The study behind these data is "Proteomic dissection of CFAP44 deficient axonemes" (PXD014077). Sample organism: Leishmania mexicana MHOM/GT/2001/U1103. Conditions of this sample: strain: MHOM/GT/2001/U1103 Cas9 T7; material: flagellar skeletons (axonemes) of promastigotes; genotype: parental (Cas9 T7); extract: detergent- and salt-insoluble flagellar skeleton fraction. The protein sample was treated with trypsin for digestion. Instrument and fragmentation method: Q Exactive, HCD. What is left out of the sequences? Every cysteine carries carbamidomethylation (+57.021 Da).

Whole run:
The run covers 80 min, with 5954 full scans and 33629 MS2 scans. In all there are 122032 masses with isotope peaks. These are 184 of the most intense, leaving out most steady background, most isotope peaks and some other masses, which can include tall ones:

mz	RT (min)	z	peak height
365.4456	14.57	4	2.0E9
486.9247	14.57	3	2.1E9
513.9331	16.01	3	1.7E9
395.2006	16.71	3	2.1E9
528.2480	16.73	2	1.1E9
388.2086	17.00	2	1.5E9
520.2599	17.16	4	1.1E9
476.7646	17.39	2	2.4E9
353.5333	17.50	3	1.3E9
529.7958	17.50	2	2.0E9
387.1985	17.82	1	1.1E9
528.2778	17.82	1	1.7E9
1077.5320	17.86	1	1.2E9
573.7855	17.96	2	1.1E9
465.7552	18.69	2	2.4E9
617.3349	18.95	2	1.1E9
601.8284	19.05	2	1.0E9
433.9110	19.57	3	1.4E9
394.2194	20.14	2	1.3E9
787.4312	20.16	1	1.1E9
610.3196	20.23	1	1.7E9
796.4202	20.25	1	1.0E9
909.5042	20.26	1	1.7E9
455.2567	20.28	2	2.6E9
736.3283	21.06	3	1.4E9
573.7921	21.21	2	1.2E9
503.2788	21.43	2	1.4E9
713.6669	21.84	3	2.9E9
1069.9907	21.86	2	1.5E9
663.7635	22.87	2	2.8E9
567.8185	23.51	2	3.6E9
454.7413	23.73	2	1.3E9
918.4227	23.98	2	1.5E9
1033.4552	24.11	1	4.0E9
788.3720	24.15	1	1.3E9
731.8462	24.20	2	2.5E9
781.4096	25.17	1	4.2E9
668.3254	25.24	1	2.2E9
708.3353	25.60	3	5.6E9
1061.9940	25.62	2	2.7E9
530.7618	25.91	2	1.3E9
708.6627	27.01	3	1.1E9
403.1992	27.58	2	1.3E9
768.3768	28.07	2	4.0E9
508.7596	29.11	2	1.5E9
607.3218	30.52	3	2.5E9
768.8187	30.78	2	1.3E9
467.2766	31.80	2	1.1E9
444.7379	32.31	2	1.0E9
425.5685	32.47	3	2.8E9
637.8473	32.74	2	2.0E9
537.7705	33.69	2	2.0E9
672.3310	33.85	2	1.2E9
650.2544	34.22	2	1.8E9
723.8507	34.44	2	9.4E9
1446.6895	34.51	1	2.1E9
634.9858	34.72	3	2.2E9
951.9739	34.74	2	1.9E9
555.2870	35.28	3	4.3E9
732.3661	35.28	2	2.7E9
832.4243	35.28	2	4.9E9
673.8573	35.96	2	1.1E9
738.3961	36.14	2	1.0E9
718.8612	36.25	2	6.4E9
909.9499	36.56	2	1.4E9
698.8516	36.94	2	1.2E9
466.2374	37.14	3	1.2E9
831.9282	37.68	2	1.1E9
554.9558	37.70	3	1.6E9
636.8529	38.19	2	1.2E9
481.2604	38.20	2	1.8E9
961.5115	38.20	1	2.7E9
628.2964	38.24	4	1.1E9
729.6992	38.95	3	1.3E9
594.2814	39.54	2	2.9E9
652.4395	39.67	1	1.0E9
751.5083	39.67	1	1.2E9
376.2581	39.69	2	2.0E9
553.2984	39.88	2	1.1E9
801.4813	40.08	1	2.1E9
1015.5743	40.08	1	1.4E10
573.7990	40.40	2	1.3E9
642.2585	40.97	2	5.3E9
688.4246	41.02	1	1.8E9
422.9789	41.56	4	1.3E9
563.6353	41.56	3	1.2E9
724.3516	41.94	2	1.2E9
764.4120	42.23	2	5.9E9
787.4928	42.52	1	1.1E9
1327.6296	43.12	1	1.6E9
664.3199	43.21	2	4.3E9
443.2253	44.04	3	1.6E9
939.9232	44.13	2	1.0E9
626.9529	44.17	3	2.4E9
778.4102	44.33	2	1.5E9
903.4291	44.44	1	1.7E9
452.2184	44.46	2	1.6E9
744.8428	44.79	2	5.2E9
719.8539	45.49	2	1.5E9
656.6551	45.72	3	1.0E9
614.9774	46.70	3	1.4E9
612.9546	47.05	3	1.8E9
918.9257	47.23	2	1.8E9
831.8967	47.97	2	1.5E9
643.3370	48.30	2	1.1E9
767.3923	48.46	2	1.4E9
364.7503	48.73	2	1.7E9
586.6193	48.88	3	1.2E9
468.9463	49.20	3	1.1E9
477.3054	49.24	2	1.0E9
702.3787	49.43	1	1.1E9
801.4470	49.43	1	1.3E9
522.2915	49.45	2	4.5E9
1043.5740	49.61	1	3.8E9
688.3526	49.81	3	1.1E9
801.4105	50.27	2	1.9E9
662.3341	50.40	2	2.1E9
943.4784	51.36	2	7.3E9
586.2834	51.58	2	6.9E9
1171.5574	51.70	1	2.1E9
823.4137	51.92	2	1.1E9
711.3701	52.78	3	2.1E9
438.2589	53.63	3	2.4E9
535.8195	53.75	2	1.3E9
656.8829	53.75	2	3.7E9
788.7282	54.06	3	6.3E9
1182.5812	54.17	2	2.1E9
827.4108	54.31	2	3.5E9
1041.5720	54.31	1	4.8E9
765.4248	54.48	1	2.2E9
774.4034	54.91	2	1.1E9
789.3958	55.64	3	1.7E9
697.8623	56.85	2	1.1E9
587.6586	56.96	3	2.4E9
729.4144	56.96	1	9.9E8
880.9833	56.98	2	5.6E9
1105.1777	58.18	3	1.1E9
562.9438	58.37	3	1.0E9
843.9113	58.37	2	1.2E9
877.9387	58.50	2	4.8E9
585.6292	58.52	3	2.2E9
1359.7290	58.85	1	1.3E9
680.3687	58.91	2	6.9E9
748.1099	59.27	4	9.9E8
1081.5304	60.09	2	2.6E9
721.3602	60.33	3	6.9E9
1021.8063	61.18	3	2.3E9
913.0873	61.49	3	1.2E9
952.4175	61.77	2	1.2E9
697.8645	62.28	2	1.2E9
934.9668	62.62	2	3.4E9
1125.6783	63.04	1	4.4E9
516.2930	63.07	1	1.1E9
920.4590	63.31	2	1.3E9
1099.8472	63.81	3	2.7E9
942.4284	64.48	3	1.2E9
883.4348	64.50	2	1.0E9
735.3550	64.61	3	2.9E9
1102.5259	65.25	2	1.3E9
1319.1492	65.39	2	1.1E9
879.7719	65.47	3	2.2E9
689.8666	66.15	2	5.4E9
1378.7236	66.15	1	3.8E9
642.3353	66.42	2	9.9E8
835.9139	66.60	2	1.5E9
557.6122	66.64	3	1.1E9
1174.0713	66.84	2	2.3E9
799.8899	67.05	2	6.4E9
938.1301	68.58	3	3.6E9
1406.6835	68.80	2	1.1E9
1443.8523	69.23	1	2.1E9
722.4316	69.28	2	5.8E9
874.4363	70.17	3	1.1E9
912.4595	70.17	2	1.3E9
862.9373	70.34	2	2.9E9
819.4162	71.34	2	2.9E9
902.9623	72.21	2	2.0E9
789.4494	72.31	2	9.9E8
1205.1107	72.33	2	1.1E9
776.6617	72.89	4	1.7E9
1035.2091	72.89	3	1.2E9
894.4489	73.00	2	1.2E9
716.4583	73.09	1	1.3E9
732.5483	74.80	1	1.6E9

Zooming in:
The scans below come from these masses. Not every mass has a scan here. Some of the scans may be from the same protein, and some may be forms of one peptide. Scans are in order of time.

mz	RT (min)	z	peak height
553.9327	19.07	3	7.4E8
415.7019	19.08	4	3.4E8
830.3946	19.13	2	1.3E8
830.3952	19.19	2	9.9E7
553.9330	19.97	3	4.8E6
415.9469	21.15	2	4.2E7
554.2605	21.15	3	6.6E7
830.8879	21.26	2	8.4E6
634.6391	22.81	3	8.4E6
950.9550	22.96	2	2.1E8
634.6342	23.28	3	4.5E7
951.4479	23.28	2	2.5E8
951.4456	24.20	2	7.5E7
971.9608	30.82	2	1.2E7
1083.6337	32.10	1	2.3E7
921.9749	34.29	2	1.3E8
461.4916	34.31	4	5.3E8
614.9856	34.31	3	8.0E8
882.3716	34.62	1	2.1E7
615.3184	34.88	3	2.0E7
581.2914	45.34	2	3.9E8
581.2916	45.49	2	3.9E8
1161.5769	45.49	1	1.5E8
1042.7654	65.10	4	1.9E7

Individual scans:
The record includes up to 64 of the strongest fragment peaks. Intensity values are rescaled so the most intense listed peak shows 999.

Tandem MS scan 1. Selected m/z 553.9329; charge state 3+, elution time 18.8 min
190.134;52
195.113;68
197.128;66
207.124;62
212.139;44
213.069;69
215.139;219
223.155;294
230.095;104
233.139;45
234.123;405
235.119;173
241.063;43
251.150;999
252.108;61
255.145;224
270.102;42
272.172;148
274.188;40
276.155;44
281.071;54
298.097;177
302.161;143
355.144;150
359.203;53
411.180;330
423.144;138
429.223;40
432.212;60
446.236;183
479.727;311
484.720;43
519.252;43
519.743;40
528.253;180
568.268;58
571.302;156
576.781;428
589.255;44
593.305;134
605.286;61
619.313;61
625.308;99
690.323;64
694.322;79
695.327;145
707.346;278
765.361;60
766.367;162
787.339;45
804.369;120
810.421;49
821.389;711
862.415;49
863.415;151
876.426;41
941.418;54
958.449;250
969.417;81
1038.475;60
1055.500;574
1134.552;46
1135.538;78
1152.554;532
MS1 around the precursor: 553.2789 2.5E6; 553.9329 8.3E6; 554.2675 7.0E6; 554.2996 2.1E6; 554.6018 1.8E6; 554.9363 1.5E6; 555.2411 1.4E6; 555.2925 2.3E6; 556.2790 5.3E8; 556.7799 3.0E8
Annotation:
  272.17 y2 +PR
  359.20 y3 +S
  446.24 y4 +S
  593.31 y5 +F
  707.35 y6 +N
  821.39 y7 +N
  958.45 y8 +H
  479.73 y8 2+
  1055.50 y9 +P
  528.25 y9 2+
  1152.55 y10 +P
  576.78 y10 2+
  625.31 y11 2+ +P
  251.15 b2 +LH
  411.18 b3 +C
  605.29 b5 +PP
  255.15 y2-NH3
  690.32 y6-NH3
  804.37 y7-NH3
  941.42 y8-NH3
  1038.48 y9-NH3
  519.25 y9-H2O 2+
  519.74 y9-NH3 2+
  1134.55 y10-H2O
  568.27 y10-NH3 2+
  233.14 b2-H2O
  223.16 a2
  195.11 internal PP
  207.12 internal PH-CO
  235.12 internal PH
  252.11 internal HN
  270.10 internal HC-CO
  298.10 internal HC
  355.14 internal CPP
  429.22 internal PPPH
Call: LHCPPPHNNFSSPR
Probability: 0.99
From: Flagellum targeting protein kharon1 (LMXM_36_5850, E9AU20)

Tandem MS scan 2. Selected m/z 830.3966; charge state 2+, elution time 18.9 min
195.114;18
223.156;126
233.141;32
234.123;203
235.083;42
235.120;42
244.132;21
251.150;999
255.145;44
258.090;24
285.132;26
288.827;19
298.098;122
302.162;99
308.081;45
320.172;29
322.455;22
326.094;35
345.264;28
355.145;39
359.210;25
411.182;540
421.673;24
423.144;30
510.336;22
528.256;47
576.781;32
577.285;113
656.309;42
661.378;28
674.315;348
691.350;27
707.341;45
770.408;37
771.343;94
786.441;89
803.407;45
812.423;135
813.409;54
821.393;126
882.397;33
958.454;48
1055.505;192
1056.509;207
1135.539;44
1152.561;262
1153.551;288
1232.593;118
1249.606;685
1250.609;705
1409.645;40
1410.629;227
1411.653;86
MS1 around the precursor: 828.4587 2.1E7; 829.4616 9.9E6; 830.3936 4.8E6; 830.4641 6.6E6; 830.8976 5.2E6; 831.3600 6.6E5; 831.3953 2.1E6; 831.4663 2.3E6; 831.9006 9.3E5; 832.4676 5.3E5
The same neutral mass as scan 1, in a different charge state and at about the same time. Shared peaks include scan 1's y3, y6, y7, y8, y9, y9 2+, y10 and y10 2+.
Annotation:
  359.21 y3 +SPR
  707.34 y6 +NFS
  821.39 y7 +N
  958.45 y8 +H
  1055.51 y9 +P
  528.26 y9 2+
  1152.56 y10 +P
  576.78 y10 2+
  1249.61 y11 +P
  1409.65 y12 +C
  251.15 b2 +LH
  411.18 b3 +C
  255.15 y2-NH3
  1135.54 y10-NH3
  1232.59 y11-NH3
  233.14 b2-H2O
  223.16 a2
  195.11 internal PP
  235.12 internal PH
  258.09 internal CP
  298.10 internal HC
  355.15 internal CPP
  1056.51 y9 M+1
  1250.61 y11 M+1
Call: LHCPPPHNNFSSPR
Probability: 0.99
From: Flagellum targeting protein kharon1 (LMXM_36_5850, E9AU20)

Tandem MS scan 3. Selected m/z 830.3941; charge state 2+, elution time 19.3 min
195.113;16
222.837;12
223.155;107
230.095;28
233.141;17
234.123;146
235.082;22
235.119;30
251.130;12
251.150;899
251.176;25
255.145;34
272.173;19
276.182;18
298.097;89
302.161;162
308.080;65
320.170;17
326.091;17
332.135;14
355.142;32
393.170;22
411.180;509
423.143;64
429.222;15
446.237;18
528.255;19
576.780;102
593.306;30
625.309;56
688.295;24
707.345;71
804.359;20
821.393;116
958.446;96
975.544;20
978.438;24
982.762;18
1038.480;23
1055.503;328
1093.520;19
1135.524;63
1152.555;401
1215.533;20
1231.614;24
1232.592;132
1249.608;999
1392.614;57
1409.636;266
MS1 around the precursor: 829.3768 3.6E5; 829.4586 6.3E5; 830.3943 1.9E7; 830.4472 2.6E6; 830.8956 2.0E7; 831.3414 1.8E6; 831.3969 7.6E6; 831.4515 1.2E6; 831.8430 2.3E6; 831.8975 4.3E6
Same neutral mass as scan 1, at another charge and at about the same time. Shared peaks include scan 1's y6, y7, y8, y9, y9 2+, y10, y10 2+ and y11 2+.
Annotation:
  272.17 y2 +PR
  446.24 y4 +SS
  593.31 y5 +F
  707.35 y6 +N
  821.39 y7 +N
  958.45 y8 +H
  1055.50 y9 +P
  528.26 y9 2+
  1152.56 y10 +P
  576.78 y10 2+
  1249.61 y11 +P
  625.31 y11 2+
  1409.64 y12 +C
  251.15 b2 +LH
  411.18 b3 +C
  255.15 y2-NH3
  804.36 y7-NH3
  1038.48 y9-NH3
  1135.52 y10-NH3
  1231.61 y11-H2O
  1232.59 y11-NH3
  1392.61 y12-NH3
  233.14 b2-H2O
  393.17 b3-H2O
  223.16 a2
  195.11 internal PP
  235.12 internal PH
  298.10 internal HC
  355.14 internal CPP
  429.22 internal PPPH
Call: LHCPPPHNNFSSPR
Probability: 0.99
From: Flagellum targeting protein kharon1 (LMXM_36_5850, E9AU20)

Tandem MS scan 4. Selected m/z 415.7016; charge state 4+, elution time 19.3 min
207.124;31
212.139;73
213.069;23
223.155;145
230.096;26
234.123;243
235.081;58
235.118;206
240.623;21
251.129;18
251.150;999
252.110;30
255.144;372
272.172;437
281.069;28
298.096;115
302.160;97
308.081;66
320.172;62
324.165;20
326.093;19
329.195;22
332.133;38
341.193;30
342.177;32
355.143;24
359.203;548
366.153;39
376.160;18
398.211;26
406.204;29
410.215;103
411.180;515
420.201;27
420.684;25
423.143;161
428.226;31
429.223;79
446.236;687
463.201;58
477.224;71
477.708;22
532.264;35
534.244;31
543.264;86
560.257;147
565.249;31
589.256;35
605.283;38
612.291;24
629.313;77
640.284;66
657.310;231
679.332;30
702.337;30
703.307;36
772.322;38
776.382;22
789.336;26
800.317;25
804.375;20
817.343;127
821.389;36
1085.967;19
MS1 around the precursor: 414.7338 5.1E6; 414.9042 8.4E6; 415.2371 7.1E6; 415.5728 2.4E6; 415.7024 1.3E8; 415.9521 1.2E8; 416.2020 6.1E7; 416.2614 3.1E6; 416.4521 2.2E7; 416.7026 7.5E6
The same neutral mass as scan 1, at another charge and at about the same time. The peaks in common include scan 1's b2, b3, b5, y2, y3, y4 and y7.
Annotation:
  272.17 y2 +PR
  359.20 y3 +S
  446.24 y4 +S
  821.39 y7 +NNF
  251.15 b2 +LH
  411.18 b3 +C
  605.28 b5 +PP
  702.34 b6 +P
  420.20 b7 2+ +H
  477.22 b8 2+ +N
  534.24 b9 2+ +N
  255.14 y2-NH3
  341.19 y3-H2O
  342.18 y3-NH3
  428.23 y4-H2O
  223.16 a2
  207.12 internal PH-CO
  235.12 internal PH
  252.11 internal HN
  298.10 internal HC
  355.14 internal CPP
  366.15 internal HNN
  376.16 internal NNF
  429.22 internal PPPH
  463.20 internal PHNN
  543.26 internal PPPHN
  560.26 internal PPHNN
  657.31 internal PPPHNN
Call: LHCPPPHNNFSSPR
Probability: 0.99
From: Flagellum targeting protein kharon1 (LMXM_36_5850, E9AU20)

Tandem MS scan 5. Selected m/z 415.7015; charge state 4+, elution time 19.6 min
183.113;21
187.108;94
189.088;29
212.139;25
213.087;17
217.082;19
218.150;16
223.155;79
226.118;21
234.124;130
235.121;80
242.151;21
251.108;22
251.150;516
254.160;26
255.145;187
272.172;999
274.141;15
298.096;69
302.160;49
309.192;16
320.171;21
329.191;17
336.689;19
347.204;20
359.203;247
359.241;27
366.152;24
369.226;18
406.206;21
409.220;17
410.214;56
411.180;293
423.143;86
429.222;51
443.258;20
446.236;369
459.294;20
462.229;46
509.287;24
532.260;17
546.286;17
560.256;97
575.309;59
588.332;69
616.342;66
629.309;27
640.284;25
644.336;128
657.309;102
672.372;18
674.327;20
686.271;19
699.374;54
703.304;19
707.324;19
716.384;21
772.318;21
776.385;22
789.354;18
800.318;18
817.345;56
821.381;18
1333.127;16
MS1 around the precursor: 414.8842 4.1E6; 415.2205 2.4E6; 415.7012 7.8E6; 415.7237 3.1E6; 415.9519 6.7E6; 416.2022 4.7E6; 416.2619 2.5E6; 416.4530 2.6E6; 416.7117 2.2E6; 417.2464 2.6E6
The same neutral mass as scan 1, at another charge. Shared peaks include that scan's b2, b3, y2, y3, y4 and y7.
Annotation:
  272.17 y2 +PR
  359.20 y3 +S
  446.24 y4 +S
  821.38 y7 +NNF
  251.15 b2 +LH
  411.18 b3 +C
  254.16 y2-H2O
  255.15 y2-NH3
  223.16 a2
  235.12 internal PH
  298.10 internal HC
  366.15 internal HNN
  429.22 internal PPPH
  560.26 internal PPHNN
  657.31 internal PPPHNN
  707.32 internal PPHNNF
Call: LHCPPPHNNFSSPR
Probability: 0.90
From: Flagellum targeting protein kharon1 (LMXM_36_5850, E9AU20)

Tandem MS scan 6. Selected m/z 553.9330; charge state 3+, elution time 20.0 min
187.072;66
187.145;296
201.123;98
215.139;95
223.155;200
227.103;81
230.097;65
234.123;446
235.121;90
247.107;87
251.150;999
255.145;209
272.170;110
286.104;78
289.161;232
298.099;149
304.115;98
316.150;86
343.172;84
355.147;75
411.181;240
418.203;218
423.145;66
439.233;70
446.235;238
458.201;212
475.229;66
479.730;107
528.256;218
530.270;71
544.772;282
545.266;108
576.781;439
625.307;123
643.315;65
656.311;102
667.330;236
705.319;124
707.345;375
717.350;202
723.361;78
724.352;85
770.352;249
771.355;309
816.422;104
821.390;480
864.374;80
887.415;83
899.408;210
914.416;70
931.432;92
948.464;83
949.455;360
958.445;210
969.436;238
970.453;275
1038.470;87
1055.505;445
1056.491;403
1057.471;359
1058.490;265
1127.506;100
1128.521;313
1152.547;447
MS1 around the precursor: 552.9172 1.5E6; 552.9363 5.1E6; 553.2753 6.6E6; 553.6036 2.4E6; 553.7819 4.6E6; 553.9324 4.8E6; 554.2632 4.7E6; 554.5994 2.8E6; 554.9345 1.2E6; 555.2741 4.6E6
The same neutral mass as scan 4, at another charge. Recurring here: that scan's b2, b3, y2, y4 and y7.
Annotation:
  272.17 y2 +PR
  446.24 y4 +SS
  707.35 y6 +NF
  821.39 y7 +N
  958.45 y8 +H
  479.73 y8 2+
  1055.51 y9 +P
  528.26 y9 2+
  1152.55 y10 +P
  576.78 y10 2+
  625.31 y11 2+ +P
  705.32 y12 2+ +C
  251.15 b2 +LH
  411.18 b3 +C
  255.15 y2-NH3
  1038.47 y9-NH3
  223.16 a2
Call: LHCPPPHNNFSSPR
Probability: 0.99
From: Flagellum targeting protein kharon1 (LMXM_36_5850, E9AU20)
Likely also present: RPEFHYTR (2+, m/z 553.28): b4 530.27, b5 667.33, y5 723.36, y7 949.46

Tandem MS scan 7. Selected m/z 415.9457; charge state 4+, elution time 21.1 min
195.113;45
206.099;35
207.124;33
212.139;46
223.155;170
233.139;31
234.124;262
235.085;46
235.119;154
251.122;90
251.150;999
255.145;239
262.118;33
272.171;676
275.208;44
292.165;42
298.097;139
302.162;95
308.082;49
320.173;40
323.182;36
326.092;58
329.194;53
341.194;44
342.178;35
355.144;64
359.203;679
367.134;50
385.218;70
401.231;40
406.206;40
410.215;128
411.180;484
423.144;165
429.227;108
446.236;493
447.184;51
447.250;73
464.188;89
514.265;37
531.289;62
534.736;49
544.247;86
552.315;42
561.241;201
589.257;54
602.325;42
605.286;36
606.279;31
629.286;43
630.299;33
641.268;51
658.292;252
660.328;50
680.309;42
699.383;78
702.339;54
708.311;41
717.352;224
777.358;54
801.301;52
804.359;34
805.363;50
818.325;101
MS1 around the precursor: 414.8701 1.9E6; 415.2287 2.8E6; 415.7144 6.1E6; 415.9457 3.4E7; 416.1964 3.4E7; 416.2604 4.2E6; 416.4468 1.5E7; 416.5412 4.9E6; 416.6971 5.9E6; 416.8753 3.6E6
Relative to scan 2, the neutral mass is about 0.98 Da heavier. Recurring here: that scan's b2, b3 and y3.
Annotation:
  272.17 y2 +PR
  359.20 y3 +S
  446.24 y4 +S
  251.15 b2 +LH
  411.18 b3 +C
  605.29 b5 +PP
  702.34 b6 +P
  534.74 b9 2+ +HN[+0.9840]N
  255.15 y2-NH3
  341.19 y3-H2O
  342.18 y3-NH3
  804.36 y7-H2O
  233.14 b2-H2O
  223.16 a2
  195.11 internal PP
  207.12 internal PH-CO
  234.12 internal NF-CO
  235.12 internal PH
  262.12 internal NF
  292.17 internal PPP
  298.10 internal HC
  355.14 internal CPP
  367.13 internal HN[+0.9840]N
  429.23 internal PPPH
  464.19 internal PHN[+0.9840]N
  544.25 internal PPPHN[+0.9840]
  561.24 internal PPHN[+0.9840]N
  658.29 internal PPPHN[+0.9840]N
  708.31 internal PPHN[+0.9840]NF
Call: LHCPPPHN[+0.9840]NFSSPR
Probability: 0.60
Other possibilities: LHCPPPHNN[+0.9840]FSSPR 0.35
Localization is not certain.
From: Flagellum targeting protein kharon1 (LMXM_36_5850, E9AU20)

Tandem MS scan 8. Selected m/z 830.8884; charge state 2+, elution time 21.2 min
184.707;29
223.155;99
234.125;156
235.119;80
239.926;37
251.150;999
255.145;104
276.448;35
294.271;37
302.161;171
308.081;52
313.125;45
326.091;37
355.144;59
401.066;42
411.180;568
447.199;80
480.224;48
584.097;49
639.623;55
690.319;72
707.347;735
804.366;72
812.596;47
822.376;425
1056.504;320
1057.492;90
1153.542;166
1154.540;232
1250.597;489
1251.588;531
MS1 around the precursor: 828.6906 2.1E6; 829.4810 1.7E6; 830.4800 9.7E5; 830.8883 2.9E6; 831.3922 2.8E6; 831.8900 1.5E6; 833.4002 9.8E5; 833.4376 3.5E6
Compared with scan 2, this peptide measures about 0.98 Da heavier. Shared peaks include scan 2's b2, b3 and y6. Moved by the same mass: that scan's y7 to 822.38, y9 to 1056.50, y10 to 1153.54, y11 to 1250.60.
Annotation:
  707.35 y6
  822.38 y7 +N[+0.9840]
  480.22 y8 2+ +H
  1056.50 y9 +P
  1153.54 y10 +P
  1250.60 y11 +P
  251.15 b2 +LH
  411.18 b3 +C
  255.15 y2-NH3
  690.32 y6-NH3
  804.37 y7-H2O
  223.16 a2
  235.12 internal PH
  355.14 internal CPP
  447.20 internal PPHN[+0.9840]
  1154.54 y10 M+1
Call: LHCPPPHN[+0.9840]NFSSPR
Probability: 0.98
From: Flagellum targeting protein kharon1 (LMXM_36_5850, E9AU20)

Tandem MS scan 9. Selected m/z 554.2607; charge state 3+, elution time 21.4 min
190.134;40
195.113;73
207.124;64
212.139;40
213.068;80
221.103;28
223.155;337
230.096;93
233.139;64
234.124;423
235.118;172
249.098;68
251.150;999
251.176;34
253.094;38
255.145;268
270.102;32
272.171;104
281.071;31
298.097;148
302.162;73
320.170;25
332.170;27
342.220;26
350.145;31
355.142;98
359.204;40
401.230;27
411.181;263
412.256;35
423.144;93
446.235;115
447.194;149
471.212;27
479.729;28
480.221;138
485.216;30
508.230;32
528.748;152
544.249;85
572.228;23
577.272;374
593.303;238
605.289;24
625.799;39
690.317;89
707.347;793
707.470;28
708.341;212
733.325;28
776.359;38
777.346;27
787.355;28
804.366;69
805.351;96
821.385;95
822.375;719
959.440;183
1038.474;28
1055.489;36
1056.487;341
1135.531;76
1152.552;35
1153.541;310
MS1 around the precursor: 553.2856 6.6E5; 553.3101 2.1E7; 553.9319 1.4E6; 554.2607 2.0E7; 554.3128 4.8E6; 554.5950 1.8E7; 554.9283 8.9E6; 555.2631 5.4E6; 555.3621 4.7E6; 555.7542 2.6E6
The same neutral mass as scan 8, in a different charge state and at about the same time. Shared peaks include that scan's b2, b3, y6, y7, y8 2+, y9 and y10.
Annotation:
  272.17 y2 +PR
  359.20 y3 +S
  446.24 y4 +S
  593.30 y5 +F
  707.35 y6 +N
  822.38 y7 +N[+0.9840]
  959.44 y8 +H
  480.22 y8 2+
  1056.49 y9 +P
  528.75 y9 2+
  1153.54 y10 +P
  577.27 y10 2+
  625.80 y11 2+ +P
  251.15 b2 +LH
  411.18 b3 +C
  508.23 b4 +P
  605.29 b5 +P
  255.15 y2-NH3
  690.32 y6-NH3
  804.37 y7-H2O
  805.35 y7-NH3
  471.21 y8-H2O 2+
  1038.47 y9-H2O
  1135.53 y10-H2O
  233.14 b2-H2O
  821.39 b7-H2O
  223.16 a2
  195.11 internal PP
  207.12 internal PH-CO
  235.12 internal PH
  253.09 internal HN[+0.9840]
  270.10 internal HC-CO
  298.10 internal HC
  332.17 internal PPH
  350.15 internal PHN[+0.9840]
  355.14 internal CPP
  544.25 internal PPPHN[+0.9840]
Call: LHCPPPHN[+0.9840]NFSSPR
Probability: 0.95
Other possibilities: LHCPPPHNN[+0.9840]FSSPR 0.05
Localization is not certain.
From: Flagellum targeting protein kharon1 (LMXM_36_5850, E9AU20)

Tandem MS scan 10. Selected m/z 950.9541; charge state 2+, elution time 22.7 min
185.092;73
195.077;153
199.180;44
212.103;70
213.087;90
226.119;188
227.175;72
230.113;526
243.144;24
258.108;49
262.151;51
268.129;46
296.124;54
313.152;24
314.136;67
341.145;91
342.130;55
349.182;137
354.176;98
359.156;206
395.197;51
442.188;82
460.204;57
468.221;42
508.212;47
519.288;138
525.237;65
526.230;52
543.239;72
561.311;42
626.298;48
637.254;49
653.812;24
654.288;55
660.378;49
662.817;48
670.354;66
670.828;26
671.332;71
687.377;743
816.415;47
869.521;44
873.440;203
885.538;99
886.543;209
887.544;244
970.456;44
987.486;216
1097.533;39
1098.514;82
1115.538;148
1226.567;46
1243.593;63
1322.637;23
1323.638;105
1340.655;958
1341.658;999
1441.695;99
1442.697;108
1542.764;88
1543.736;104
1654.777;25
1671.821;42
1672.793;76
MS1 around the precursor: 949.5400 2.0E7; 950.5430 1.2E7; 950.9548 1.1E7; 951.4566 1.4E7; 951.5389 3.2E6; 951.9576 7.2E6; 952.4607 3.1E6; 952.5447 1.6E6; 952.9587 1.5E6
Annotation:
  262.15 y2 +SR
  349.18 y3 +S
  519.29 y5 +GL
  687.38 y7 +PA
  816.42 y8 +E
  873.44 y9 +G
  987.49 y10 +N
  1115.54 y11 +Q
  1243.59 y12 +Q
  1340.66 y13 +P
  670.83 y13 2+
  1441.70 y14 +T
  1542.76 y15 +T
  230.11 b2 +TQ
  359.16 b3 +E
  460.20 b4 +T
  670.35 y7-NH3
  970.46 y10-NH3
  1097.53 y11-H2O
  1098.51 y11-NH3
  1226.57 y12-NH3
  1322.64 y13-H2O
  1323.64 y13-NH3
  1654.78 y16-NH3
  212.10 b2-H2O
  213.09 b2-NH3
  341.15 b3-H2O
  342.13 b3-NH3
  442.19 b4-H2O
  543.24 b5-H2O
  226.12 internal PQ
  258.11 internal QE
  354.18 internal PQQ
  468.22 internal PQQN
  654.29 internal PQQNGE
  1341.66 y13 M+1
  1442.70 y14 M+1
Call: TQETTPQQNGEPAGLSSR
Probability: 0.99
From: Flagellum targeting protein kharon1 (LMXM_36_5850, E9AU20)

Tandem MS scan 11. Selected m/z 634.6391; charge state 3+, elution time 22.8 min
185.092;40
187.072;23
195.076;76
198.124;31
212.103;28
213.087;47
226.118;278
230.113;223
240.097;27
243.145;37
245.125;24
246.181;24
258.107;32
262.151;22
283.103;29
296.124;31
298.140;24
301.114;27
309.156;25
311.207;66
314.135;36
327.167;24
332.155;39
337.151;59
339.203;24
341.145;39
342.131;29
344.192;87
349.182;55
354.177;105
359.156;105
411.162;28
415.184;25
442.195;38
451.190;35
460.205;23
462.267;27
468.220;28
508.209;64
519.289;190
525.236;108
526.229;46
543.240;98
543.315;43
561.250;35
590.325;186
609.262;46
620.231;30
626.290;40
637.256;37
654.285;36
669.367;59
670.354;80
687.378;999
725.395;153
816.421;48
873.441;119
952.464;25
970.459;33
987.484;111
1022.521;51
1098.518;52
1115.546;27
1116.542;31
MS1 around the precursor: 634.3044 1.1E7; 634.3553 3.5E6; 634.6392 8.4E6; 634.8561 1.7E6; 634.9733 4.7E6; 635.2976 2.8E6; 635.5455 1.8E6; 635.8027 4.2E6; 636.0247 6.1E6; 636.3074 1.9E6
Annotation:
  262.15 y2 +SR
  349.18 y3 +S
  462.27 y4 +L
  519.29 y5 +G
  590.33 y6 +A
  687.38 y7 +P
  344.19 y7 2+
  816.42 y8 +E
  873.44 y9 +G
  987.48 y10 +N
  1115.55 y11 +Q
  230.11 b2 +TQ
  359.16 b3 +E
  460.21 b4 +T
  561.25 b5 +T
  245.13 y2-NH3
  332.16 y3-NH3
  669.37 y7-H2O
  670.35 y7-NH3
  970.46 y10-NH3
  1098.52 y11-NH3
  212.10 b2-H2O
  213.09 b2-NH3
  341.15 b3-H2O
  342.13 b3-NH3
  442.20 b4-H2O
  543.24 b5-H2O
  187.07 internal GE
  198.12 internal PQ-CO
  226.12 internal PQ
  240.10 internal QE-H2O
  258.11 internal QE
  283.10 internal NGE-H2O
  298.14 internal EPA
  301.11 internal NGE
  309.16 internal TPQ-H2O
  327.17 internal TPQ
  339.20 internal PAGL
  354.18 internal PQQ
  468.22 internal PQQN
  654.29 internal PQQNGE
  1116.54 y11 M+1
Call: TQETTPQQNGEPAGLSSR at M+1
Probability: 0.95
From: Flagellum targeting protein kharon1 (LMXM_36_5850, E9AU20)

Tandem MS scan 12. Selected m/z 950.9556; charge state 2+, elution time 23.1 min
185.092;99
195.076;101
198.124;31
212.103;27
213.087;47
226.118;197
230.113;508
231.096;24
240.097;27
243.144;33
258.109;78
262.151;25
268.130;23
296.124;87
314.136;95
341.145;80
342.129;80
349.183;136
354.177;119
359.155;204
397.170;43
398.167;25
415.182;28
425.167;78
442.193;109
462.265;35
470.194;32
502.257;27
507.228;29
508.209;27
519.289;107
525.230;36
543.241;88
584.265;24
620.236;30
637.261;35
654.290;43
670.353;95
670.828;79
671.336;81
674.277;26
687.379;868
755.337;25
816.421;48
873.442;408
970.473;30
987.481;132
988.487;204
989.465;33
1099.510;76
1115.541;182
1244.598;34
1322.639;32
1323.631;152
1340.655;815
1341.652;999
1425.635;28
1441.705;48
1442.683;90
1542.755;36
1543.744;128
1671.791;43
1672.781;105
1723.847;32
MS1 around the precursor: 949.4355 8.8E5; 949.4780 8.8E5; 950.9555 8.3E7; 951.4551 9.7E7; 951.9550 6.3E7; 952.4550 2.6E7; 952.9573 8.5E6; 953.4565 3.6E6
Same precursor as scan 10 and at about the same time. Shared peaks include scan 10's y8, y9, y10, y11, y13, y13 2+, y14 and y15.
Annotation:
  262.15 y2 +SR
  349.18 y3 +S
  462.27 y4 +L
  519.29 y5 +G
  687.38 y7 +PA
  816.42 y8 +E
  873.44 y9 +G
  987.48 y10 +N
  1115.54 y11 +Q
  1340.66 y13 +PQ
  670.83 y13 2+
  1441.71 y14 +T
  1542.76 y15 +T
  1671.79 y16 +E
  230.11 b2 +TQ
  359.16 b3 +E
  502.26 y5-NH3
  670.35 y7-NH3
  1322.64 y13-H2O
  1323.63 y13-NH3
  212.10 b2-H2O
  213.09 b2-NH3
  341.15 b3-H2O
  342.13 b3-NH3
  442.19 b4-H2O
  543.24 b5-H2O
  198.12 internal PQ-CO
  226.12 internal PQ
  231.10 internal ET
  240.10 internal QE-H2O
  258.11 internal QE
  354.18 internal PQQ
  398.17 internal NGEP
  671.34 y13 2+ M+1
  1341.65 y13 M+1
Call: TQETTPQQNGEPAGLSSR
Probability: 0.99
From: Flagellum targeting protein kharon1 (LMXM_36_5850, E9AU20)

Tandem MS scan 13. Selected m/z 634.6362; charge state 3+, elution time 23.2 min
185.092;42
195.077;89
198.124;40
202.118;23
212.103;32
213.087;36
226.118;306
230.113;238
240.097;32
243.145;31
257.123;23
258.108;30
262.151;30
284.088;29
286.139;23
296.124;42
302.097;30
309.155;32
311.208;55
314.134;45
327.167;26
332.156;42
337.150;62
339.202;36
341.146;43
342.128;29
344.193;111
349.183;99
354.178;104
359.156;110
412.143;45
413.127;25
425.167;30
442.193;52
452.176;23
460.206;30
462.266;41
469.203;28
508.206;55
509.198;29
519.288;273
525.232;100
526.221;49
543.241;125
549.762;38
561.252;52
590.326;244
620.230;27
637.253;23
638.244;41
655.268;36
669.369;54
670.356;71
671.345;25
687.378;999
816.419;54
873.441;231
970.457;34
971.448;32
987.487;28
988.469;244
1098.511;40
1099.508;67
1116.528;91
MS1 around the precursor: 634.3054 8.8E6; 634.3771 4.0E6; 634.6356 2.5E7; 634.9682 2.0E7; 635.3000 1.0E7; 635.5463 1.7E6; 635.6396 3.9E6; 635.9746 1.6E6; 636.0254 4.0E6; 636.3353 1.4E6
Compared with scan 12, the neutral mass is about 0.99 Da heavier. The peaks in common include that scan's b3, y2, y3, y4, y5, y7, y8 and y9. Moved by the same mass: scan 12's y10 to 988.47, y11 to 1116.53.
Annotation:
  262.15 y2 +SR
  349.18 y3 +S
  462.27 y4 +L
  519.29 y5 +G
  590.33 y6 +A
  687.38 y7 +P
  344.19 y7 2+
  816.42 y8 +E
  873.44 y9 +G
  988.47 y10 +N[+0.9840]
  1116.53 y11 +Q
  230.11 b2 +TQ
  359.16 b3 +E
  460.21 b4 +T
  561.25 b5 +T
  332.16 y3-NH3
  669.37 y7-H2O
  670.36 y7-NH3
  970.46 y10-H2O
  971.45 y10-NH3
  1098.51 y11-H2O
  1099.51 y11-NH3
  549.76 y11-H2O 2+
  212.10 b2-H2O
  213.09 b2-NH3
  341.15 b3-H2O
  342.13 b3-NH3
  442.19 b4-H2O
  543.24 b5-H2O
  202.12 a2
  198.12 internal PQ-CO
  226.12 internal PQ
  240.10 internal QE-H2O
  257.12 internal QQ
  258.11 internal QE
  284.09 internal N[+0.9840]GE-H2O
  302.10 internal N[+0.9840]GE
  309.16 internal TPQ-H2O
  327.17 internal TPQ
  339.20 internal PAGL
  354.18 internal PQQ
  469.20 internal PQQN[+0.9840]
  655.27 internal PQQN[+0.9840]GE
Call: TQETTPQQN[+0.9840]GEPAGLSSR
Probability: 0.90
From: Flagellum targeting protein kharon1 (LMXM_36_5850, E9AU20)

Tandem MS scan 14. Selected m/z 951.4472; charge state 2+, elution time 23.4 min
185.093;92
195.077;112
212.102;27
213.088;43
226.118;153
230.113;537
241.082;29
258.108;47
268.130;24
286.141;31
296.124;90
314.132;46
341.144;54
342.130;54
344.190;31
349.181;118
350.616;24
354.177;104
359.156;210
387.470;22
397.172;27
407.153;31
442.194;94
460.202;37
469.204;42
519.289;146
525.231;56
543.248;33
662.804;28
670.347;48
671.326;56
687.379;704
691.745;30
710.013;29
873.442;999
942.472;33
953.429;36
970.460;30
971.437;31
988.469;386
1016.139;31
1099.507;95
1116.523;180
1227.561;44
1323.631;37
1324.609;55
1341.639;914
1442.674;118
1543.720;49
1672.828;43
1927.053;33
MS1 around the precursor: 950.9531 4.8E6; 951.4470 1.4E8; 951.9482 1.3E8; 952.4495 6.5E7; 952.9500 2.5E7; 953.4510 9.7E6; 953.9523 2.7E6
The same neutral mass as scan 13, at another charge and at about the same time. Shared peaks include scan 13's b3, b4, y3, y5, y7, y9, y10 and y11.
Annotation:
  349.18 y3 +SSR
  519.29 y5 +GL
  687.38 y7 +PA
  873.44 y9 +GE
  988.47 y10 +N[+0.9840]
  1116.52 y11 +Q
  1341.64 y13 +PQ
  671.33 y13 2+
  1442.67 y14 +T
  1543.72 y15 +T
  230.11 b2 +TQ
  359.16 b3 +E
  460.20 b4 +T
  670.35 y7-NH3
  970.46 y10-H2O
  971.44 y10-NH3
  1099.51 y11-NH3
  1227.56 y12-NH3
  1323.63 y13-H2O
  1324.61 y13-NH3
  662.80 y13-NH3 2+
  212.10 b2-H2O
  213.09 b2-NH3
  341.14 b3-H2O
  342.13 b3-NH3
  442.19 b4-H2O
  226.12 internal PQ
  258.11 internal QE
  354.18 internal PQQ
  469.20 internal PQQN[+0.9840]
Call: TQETTPQQN[+0.9840]GEPAGLSSR
Probability: 0.99
From: Flagellum targeting protein kharon1 (LMXM_36_5850, E9AU20)

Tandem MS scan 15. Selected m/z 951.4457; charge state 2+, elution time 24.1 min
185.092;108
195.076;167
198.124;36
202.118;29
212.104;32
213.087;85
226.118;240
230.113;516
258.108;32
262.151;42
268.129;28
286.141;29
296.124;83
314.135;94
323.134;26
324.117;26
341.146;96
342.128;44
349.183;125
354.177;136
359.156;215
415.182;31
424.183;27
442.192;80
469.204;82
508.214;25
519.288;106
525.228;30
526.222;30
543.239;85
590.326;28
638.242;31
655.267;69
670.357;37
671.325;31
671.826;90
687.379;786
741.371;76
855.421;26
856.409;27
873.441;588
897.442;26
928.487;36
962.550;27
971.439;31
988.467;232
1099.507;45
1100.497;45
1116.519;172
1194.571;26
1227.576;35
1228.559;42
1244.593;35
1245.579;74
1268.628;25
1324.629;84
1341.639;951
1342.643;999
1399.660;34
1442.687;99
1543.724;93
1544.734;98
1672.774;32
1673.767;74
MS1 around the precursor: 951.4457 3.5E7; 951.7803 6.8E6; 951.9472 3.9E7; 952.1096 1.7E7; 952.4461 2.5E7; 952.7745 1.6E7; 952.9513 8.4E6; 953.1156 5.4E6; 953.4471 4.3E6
The same precursor as scan 14. Shared peaks include scan 14's y7, y9, y10, y11, y13, y13 2+, y14 and y15.
Annotation:
  262.15 y2 +SR
  349.18 y3 +S
  519.29 y5 +GL
  590.33 y6 +A
  687.38 y7 +P
  873.44 y9 +GE
  988.47 y10 +N[+0.9840]
  1116.52 y11 +Q
  1244.59 y12 +Q
  1341.64 y13 +P
  671.33 y13 2+
  1442.69 y14 +T
  1543.72 y15 +T
  1672.77 y16 +E
  230.11 b2 +TQ
  359.16 b3 +E
  670.36 y7-NH3
  856.41 y9-NH3
  971.44 y10-NH3
  1099.51 y11-NH3
  212.10 b2-H2O
  213.09 b2-NH3
  341.15 b3-H2O
  342.13 b3-NH3
  442.19 b4-H2O
  543.24 b5-H2O
  202.12 a2
  198.12 internal PQ-CO
  226.12 internal PQ
  258.11 internal QE
  354.18 internal PQQ
  469.20 internal PQQN[+0.9840]
  526.22 internal PQQN[+0.9840]G
  655.27 internal PQQN[+0.9840]GE
  1342.64 y13 M+1
  1544.73 y15 M+1
Call: TQETTPQQN[+0.9840]GEPAGLSSR
Probability: 0.99
From: Flagellum targeting protein kharon1 (LMXM_36_5850, E9AU20)

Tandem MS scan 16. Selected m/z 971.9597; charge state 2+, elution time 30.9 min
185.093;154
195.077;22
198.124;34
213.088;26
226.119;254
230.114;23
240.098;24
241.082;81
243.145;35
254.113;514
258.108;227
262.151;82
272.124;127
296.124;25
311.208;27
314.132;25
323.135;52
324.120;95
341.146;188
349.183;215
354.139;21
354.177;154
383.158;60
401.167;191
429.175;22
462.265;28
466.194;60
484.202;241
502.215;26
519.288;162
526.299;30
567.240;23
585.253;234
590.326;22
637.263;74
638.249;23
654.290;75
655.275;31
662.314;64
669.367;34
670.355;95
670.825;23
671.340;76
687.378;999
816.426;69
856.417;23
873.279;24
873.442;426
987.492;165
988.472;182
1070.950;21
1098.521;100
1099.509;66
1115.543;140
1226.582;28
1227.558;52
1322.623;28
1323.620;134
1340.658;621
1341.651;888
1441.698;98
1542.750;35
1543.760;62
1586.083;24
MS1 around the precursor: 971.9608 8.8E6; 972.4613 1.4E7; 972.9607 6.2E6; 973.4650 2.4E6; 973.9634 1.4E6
Relative to scan 12, the neutral mass is about 42.01 Da heavier. The peaks in common include that scan's y8, y9, y10, y11, y13, y13 2+, y14 and y15. Shifted by that mass: that scan's b2 to 272.12, b3 to 401.17.
Annotation:
  262.15 y2 +SR
  349.18 y3 +S
  462.27 y4 +L
  519.29 y5 +G
  590.33 y6 +A
  687.38 y7 +P
  816.43 y8 +E
  873.44 y9 +G
  987.49 y10 +N
  1115.54 y11 +Q
  1340.66 y13 +PQ
  670.83 y13 2+
  1441.70 y14 +T
  1542.75 y15 +T
  272.12 b2 +[+42.0106]-TQ
  401.17 b3 +E
  502.22 b4 +T
  669.37 y7-H2O
  670.36 y7-NH3
  856.42 y9-NH3
  1098.52 y11-NH3
  1226.58 y12-NH3
  1323.62 y13-NH3
  662.31 y13-NH3 2+
  254.11 b2-H2O
  383.16 b3-H2O
  484.20 b4-H2O
  585.25 b5-H2O
  198.12 internal PQ-CO
  226.12 internal PQ
  230.11 internal QE-CO
  240.10 internal QE-H2O
  258.11 internal QE
  354.18 internal PQQ
  429.18 internal QNGE
  1341.65 y13 M+1
  1543.76 y15 M+1
Call: [+42.0106]-TQETTPQQNGEPAGLSSR
Probability: 0.99
From: Flagellum targeting protein kharon1 (LMXM_36_5850, E9AU20)

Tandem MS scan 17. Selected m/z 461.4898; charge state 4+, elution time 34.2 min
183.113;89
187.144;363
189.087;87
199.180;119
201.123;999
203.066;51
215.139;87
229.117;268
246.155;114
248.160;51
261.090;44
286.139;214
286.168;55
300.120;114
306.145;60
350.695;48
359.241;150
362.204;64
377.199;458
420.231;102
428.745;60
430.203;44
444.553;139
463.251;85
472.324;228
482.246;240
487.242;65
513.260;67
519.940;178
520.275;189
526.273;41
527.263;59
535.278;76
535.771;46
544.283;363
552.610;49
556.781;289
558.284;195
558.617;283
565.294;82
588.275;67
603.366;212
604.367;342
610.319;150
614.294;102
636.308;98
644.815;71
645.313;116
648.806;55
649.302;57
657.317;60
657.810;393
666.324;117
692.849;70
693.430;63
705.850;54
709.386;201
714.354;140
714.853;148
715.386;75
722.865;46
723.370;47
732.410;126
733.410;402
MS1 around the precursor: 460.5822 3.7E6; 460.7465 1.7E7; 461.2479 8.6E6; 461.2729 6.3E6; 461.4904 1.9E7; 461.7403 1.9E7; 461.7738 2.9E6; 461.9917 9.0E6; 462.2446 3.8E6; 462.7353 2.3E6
Annotation:
  544.28 y5
  350.70 y6 2+ +R
  428.75 y7 2+ +R
  286.17 y7 3+
  565.29 y10 2+ +SGE
  377.20 y10 3+
  666.32 y12 2+ +SD
  444.55 y12 3+
  722.87 y13 2+ +L
  482.25 y13 3+
  519.94 y14 3+ +L
  558.28 y15 3+ +D
  286.14 b3 +GLD
  430.20 y4-NH3
  526.27 y5-H2O
  420.23 y7-NH3 2+
  513.26 y9-NH3 2+
  556.78 y10-NH3 2+
  614.29 y11-NH3 2+
  657.32 y12-H2O 2+
  657.81 y12-NH3 2+
  520.28 y14 3+ M+1
  558.62 y15 3+ M+1
  723.37 y13 2+ M+1
Call: GLDLLSDSGERRPNTGR
Probability: 0.99
From: Flagellum targeting protein kharon1 (LMXM_36_5850, E9AU20)

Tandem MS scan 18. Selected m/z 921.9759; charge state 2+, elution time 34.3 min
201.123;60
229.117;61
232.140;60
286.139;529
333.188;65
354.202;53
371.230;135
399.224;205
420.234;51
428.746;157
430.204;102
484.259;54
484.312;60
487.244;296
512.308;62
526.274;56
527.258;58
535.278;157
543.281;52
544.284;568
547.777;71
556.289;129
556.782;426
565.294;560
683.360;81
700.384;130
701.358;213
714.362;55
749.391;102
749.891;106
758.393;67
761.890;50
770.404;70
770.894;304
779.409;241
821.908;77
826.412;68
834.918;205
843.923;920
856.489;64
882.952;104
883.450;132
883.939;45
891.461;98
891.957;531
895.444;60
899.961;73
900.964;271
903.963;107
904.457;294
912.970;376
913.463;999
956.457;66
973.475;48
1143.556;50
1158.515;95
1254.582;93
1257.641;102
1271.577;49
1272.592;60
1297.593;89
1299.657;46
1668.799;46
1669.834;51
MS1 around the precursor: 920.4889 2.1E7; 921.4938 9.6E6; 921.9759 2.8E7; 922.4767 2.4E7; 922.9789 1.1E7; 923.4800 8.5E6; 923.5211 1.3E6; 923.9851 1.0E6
The same neutral mass as scan 17, at another charge and at about the same time. The peaks in common include that scan's b3, y5 and y10 2+.
Annotation:
  232.14 y2 +GR
  333.19 y3 +T
  544.28 y5 +PN
  700.38 y6 +R
  856.49 y7 +R
  565.29 y10 2+ +SGE
  779.41 y14 2+
  286.14 b3 +GLD
  399.22 b4 +L
  512.31 b5 +L
  714.36 b7 +SD
  1143.56 b11
  1299.66 b12 +R
  834.92 b16 2+
  430.20 y4-NH3
  526.27 y5-H2O
  527.26 y5-NH3
  683.36 y6-NH3
  484.26 y8-H2O 2+
  556.29 y10-H2O 2+
  556.78 y10-NH3 2+
  770.40 y14-H2O 2+
  770.89 y14-NH3 2+
  826.41 b16-NH3 2+
  371.23 a4
  484.31 a5
  912.97 parent-H2O 2+
  913.46 parent-NH3 2+
  201.12 internal LS
  229.12 internal LD
Call: GLDLLSDSGERRPNTGR
Probability: 0.99
From: Flagellum targeting protein kharon1 (LMXM_36_5850, E9AU20)

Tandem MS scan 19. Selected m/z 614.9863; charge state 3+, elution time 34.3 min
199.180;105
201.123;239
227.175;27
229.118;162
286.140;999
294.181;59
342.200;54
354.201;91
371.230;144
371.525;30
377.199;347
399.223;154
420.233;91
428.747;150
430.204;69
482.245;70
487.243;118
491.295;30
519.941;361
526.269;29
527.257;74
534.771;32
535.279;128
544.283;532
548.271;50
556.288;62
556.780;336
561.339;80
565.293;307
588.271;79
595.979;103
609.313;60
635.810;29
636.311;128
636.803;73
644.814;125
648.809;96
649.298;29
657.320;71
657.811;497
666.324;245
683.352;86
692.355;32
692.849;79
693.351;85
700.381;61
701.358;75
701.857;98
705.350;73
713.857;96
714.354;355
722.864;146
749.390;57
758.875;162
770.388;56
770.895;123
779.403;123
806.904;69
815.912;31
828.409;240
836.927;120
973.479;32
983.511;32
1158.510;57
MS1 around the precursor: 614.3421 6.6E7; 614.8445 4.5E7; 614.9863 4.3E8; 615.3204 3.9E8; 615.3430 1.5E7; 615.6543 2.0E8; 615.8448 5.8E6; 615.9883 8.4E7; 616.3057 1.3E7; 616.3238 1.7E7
Same neutral mass as scan 18, at another charge and at about the same time. Shared peaks include scan 18's b3, b4, b7, y5, y6, y10 2+ and y14 2+.
Annotation:
  544.28 y5
  700.38 y6 +R
  428.75 y7 2+ +R
  565.29 y10 2+ +SGE
  666.32 y12 2+ +SD
  722.86 y13 2+ +L
  779.40 y14 2+ +L
  519.94 y14 3+
  836.93 y15 2+ +D
  595.98 y16 3+ +L
  286.14 b3 +GLD
  399.22 b4 +L
  714.35 b7 +LSD
  430.20 y4-NH3
  526.27 y5-H2O
  527.26 y5-NH3
  683.35 y6-NH3
  420.23 y7-NH3 2+
  556.29 y10-H2O 2+
  556.78 y10-NH3 2+
  657.32 y12-H2O 2+
  657.81 y12-NH3 2+
  713.86 y13-H2O 2+
  770.90 y14-NH3 2+
  828.41 y15-NH3 2+
  371.23 a4
  609.31 parent-NH3 3+
  199.18 internal LL-CO
  201.12 internal LS
  227.18 internal LL
  229.12 internal LD
  342.20 internal LDL
Call: GLDLLSDSGERRPNTGR
Probability: 0.99
From: Flagellum targeting protein kharon1 (LMXM_36_5850, E9AU20)

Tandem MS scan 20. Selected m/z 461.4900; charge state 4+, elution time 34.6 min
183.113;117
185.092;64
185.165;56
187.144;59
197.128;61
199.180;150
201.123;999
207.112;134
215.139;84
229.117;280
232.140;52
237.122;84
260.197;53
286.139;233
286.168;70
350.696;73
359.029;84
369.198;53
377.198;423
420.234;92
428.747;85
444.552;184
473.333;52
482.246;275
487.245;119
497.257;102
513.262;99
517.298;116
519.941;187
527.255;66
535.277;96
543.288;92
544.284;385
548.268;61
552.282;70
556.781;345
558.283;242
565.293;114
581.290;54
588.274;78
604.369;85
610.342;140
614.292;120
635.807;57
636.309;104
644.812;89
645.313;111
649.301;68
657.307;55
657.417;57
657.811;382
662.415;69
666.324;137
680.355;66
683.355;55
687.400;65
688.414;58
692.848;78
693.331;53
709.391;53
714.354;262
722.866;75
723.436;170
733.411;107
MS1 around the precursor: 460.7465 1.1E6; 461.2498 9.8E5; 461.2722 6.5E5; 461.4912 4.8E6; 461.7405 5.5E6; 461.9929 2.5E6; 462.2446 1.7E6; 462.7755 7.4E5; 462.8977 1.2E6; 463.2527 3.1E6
The same precursor as scan 17 and at about the same time. The peaks in common include that scan's y10 2+, y10 3+, y12 2+, y12 3+, y13 2+, y13 3+, y14 3+ and y15 3+.
Annotation:
  232.14 y2 +GR
  544.28 y5 +PNT
  350.70 y6 2+ +R
  428.75 y7 2+ +R
  286.17 y7 3+
  565.29 y10 2+ +SGE
  377.20 y10 3+
  666.32 y12 2+ +SD
  444.55 y12 3+
  722.87 y13 2+ +L
  482.25 y13 3+
  519.94 y14 3+ +L
  558.28 y15 3+ +D
  286.14 b3 +GLD
  527.26 y5-NH3
  683.36 y6-NH3
  420.23 y7-NH3 2+
  513.26 y9-NH3 2+
  556.78 y10-NH3 2+
  614.29 y11-NH3 2+
  657.81 y12-NH3 2+
  183.11 internal LS-H2O
  201.12 internal LS
  229.12 internal LD
Call: GLDLLSDSGERRPNTGR
Probability: 0.99
From: Flagellum targeting protein kharon1 (LMXM_36_5850, E9AU20)

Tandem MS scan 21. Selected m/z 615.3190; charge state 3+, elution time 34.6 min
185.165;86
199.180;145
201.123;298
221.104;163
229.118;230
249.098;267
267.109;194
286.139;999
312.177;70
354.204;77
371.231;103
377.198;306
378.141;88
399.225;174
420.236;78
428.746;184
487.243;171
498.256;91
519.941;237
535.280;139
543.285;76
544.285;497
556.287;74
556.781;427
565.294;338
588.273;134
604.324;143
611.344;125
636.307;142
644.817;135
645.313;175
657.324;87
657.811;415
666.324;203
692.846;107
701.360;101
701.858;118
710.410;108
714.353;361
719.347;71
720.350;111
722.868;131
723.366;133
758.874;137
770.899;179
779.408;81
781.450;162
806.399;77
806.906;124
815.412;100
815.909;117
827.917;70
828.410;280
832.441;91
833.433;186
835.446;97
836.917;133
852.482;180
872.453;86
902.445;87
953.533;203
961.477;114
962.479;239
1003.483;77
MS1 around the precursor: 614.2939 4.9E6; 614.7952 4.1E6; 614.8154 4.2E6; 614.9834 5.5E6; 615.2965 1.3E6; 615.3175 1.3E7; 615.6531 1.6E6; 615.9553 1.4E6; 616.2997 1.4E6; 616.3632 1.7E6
Annotation:
  544.29 y5
  428.75 y7 2+ +RR
  565.29 y10 2+ +SGE
  666.32 y12 2+ +SD
  722.87 y13 2+ +L
  779.41 y14 2+ +L
  519.94 y14 3+
  836.92 y15 2+ +D
  286.14 b3 +GLD
  399.23 b4 +L
  806.40 b15 2+
  420.24 y7-NH3 2+
  556.29 y10-H2O 2+
  556.78 y10-NH3 2+
  657.32 y12-H2O 2+
  657.81 y12-NH3 2+
  770.90 y14-NH3 2+
  827.92 y15-H2O 2+
  828.41 y15-NH3 2+
  371.23 a4
  201.12 internal LS
  229.12 internal LD
  723.37 y13 2+ M+1
  806.91 b15 2+ M+1
Call: GLDLLSDSGERRPNTGR at M+1
Probability: 0.99
From: Flagellum targeting protein kharon1 (LMXM_36_5850, E9AU20)

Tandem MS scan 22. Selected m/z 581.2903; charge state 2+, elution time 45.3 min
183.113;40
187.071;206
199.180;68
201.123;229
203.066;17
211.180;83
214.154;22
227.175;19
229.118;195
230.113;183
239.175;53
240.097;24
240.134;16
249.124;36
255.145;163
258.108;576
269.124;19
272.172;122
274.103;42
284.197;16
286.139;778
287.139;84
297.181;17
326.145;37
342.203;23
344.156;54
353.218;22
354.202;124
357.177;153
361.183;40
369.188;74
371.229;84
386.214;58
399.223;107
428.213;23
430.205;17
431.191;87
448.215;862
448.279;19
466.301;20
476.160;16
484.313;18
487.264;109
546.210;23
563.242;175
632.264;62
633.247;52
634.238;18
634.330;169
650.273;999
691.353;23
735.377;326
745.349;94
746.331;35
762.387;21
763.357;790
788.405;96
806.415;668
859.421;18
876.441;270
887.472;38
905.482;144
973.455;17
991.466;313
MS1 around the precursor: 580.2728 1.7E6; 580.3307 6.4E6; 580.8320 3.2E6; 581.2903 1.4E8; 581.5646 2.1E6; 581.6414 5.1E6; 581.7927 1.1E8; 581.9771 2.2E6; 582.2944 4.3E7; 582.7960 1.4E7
Annotation:
  361.18 y3 +GER
  448.22 y4 +S
  563.24 y5 +D
  650.27 y6 +S
  763.36 y7 +L
  876.44 y8 +L
  991.47 y9 +D
  286.14 b3 +GLD
  399.22 b4 +L
  344.16 y3-NH3
  430.21 y4-H2O
  431.19 y4-NH3
  546.21 y5-NH3
  632.26 y6-H2O
  633.25 y6-NH3
  745.35 y7-H2O
  746.33 y7-NH3
  859.42 y8-NH3
  973.46 y9-H2O
  371.23 a4
  183.11 internal LS-H2O
  187.07 internal GE
  199.18 internal LL-CO
  201.12 internal LS
  203.07 internal SD
  227.18 internal LL
  229.12 internal LD
  274.10 internal SGE
  342.20 internal LDL
Call: GLDLLSDSGER
Probability: 0.99
From: Flagellum targeting protein kharon1 (LMXM_36_5850, E9AU20)

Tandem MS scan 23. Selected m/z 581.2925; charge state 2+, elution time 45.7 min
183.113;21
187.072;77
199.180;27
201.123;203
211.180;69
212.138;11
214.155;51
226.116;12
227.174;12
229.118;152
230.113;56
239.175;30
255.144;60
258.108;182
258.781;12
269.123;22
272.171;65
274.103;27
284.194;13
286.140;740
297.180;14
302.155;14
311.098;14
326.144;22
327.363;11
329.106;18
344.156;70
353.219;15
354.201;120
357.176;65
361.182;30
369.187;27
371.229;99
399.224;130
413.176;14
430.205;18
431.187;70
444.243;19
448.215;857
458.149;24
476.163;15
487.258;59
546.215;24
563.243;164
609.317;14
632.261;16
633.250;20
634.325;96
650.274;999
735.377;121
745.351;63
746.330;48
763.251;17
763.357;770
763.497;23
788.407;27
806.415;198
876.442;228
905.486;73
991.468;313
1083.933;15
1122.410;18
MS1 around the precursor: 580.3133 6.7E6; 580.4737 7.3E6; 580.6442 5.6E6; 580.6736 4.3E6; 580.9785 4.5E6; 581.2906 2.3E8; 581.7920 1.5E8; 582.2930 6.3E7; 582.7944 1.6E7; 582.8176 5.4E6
The same precursor as scan 22 and at about the same time. Shared peaks include scan 22's b4, y3, y4, y5, y6, y7, y8 and y9.
Annotation:
  361.18 y3 +GER
  448.22 y4 +S
  563.24 y5 +D
  650.27 y6 +S
  763.36 y7 +L
  876.44 y8 +L
  991.47 y9 +D
  286.14 b3 +GLD
  399.22 b4 +L
  344.16 y3-NH3
  430.21 y4-H2O
  431.19 y4-NH3
  546.22 y5-NH3
  632.26 y6-H2O
  633.25 y6-NH3
  745.35 y7-H2O
  746.33 y7-NH3
  371.23 a4
  183.11 internal LS-H2O
  187.07 internal GE
  199.18 internal LL-CO
  201.12 internal LS
  227.17 internal LL
  229.12 internal LD
  274.10 internal SGE
Call: GLDLLSDSGER
Probability: 0.99
From: Flagellum targeting protein kharon1 (LMXM_36_5850, E9AU20)

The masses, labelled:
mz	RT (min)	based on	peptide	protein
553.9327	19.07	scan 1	LHCPPPHNNFSSPR	Flagellum targeting protein kharon1 (E9AU20)
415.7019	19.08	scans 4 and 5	LHCPPPHNNFSSPR	Flagellum targeting protein kharon1 (E9AU20)
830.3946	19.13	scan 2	LHCPPPHNNFSSPR	Flagellum targeting protein kharon1 (E9AU20)
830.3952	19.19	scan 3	LHCPPPHNNFSSPR	Flagellum targeting protein kharon1 (E9AU20)
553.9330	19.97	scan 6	LHCPPPHNNFSSPR	Flagellum targeting protein kharon1 (E9AU20)
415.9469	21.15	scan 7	LHCPPPHN[+0.9840]NFSSPR (site uncertain)	Flagellum targeting protein kharon1 (E9AU20)
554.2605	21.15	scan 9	LHCPPPHN[+0.9840]NFSSPR (site uncertain)	Flagellum targeting protein kharon1 (E9AU20)
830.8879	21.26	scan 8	LHCPPPHN[+0.9840]NFSSPR	Flagellum targeting protein kharon1 (E9AU20)
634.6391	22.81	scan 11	TQETTPQQNGEPAGLSSR at M+1	Flagellum targeting protein kharon1 (E9AU20)
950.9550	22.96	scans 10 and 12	TQETTPQQNGEPAGLSSR	Flagellum targeting protein kharon1 (E9AU20)
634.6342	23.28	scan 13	TQETTPQQN[+0.9840]GEPAGLSSR	Flagellum targeting protein kharon1 (E9AU20)
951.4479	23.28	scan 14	TQETTPQQN[+0.9840]GEPAGLSSR	Flagellum targeting protein kharon1 (E9AU20)
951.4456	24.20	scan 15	TQETTPQQN[+0.9840]GEPAGLSSR	Flagellum targeting protein kharon1 (E9AU20)
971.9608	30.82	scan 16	[+42.0106]-TQETTPQQNGEPAGLSSR	Flagellum targeting protein kharon1 (E9AU20)
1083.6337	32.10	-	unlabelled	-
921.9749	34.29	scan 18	GLDLLSDSGERRPNTGR	Flagellum targeting protein kharon1 (E9AU20)
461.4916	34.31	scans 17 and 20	GLDLLSDSGERRPNTGR	Flagellum targeting protein kharon1 (E9AU20)
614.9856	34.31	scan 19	GLDLLSDSGERRPNTGR	Flagellum targeting protein kharon1 (E9AU20)
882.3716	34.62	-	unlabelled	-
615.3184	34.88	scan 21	GLDLLSDSGERRPNTGR at M+1	Flagellum targeting protein kharon1 (E9AU20)
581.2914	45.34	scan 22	GLDLLSDSGER	Flagellum targeting protein kharon1 (E9AU20)
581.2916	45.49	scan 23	GLDLLSDSGER	Flagellum targeting protein kharon1 (E9AU20)
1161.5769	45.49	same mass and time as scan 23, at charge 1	GLDLLSDSGER	Flagellum targeting protein kharon1 (E9AU20)
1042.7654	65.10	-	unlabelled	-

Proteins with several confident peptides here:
- Scans 1, 2, 3, 4, 5, 6, 7, 8, 9, 10, 11, 12, 13, 14, 15, 16, 17, 18, 19, 20, 21, 22 and 23: 4 peptides of Flagellum targeting protein kharon1 (LMXM_36_5850, E9AU20). These scans cover residues 2-19 and 37-67 of its 520 residues.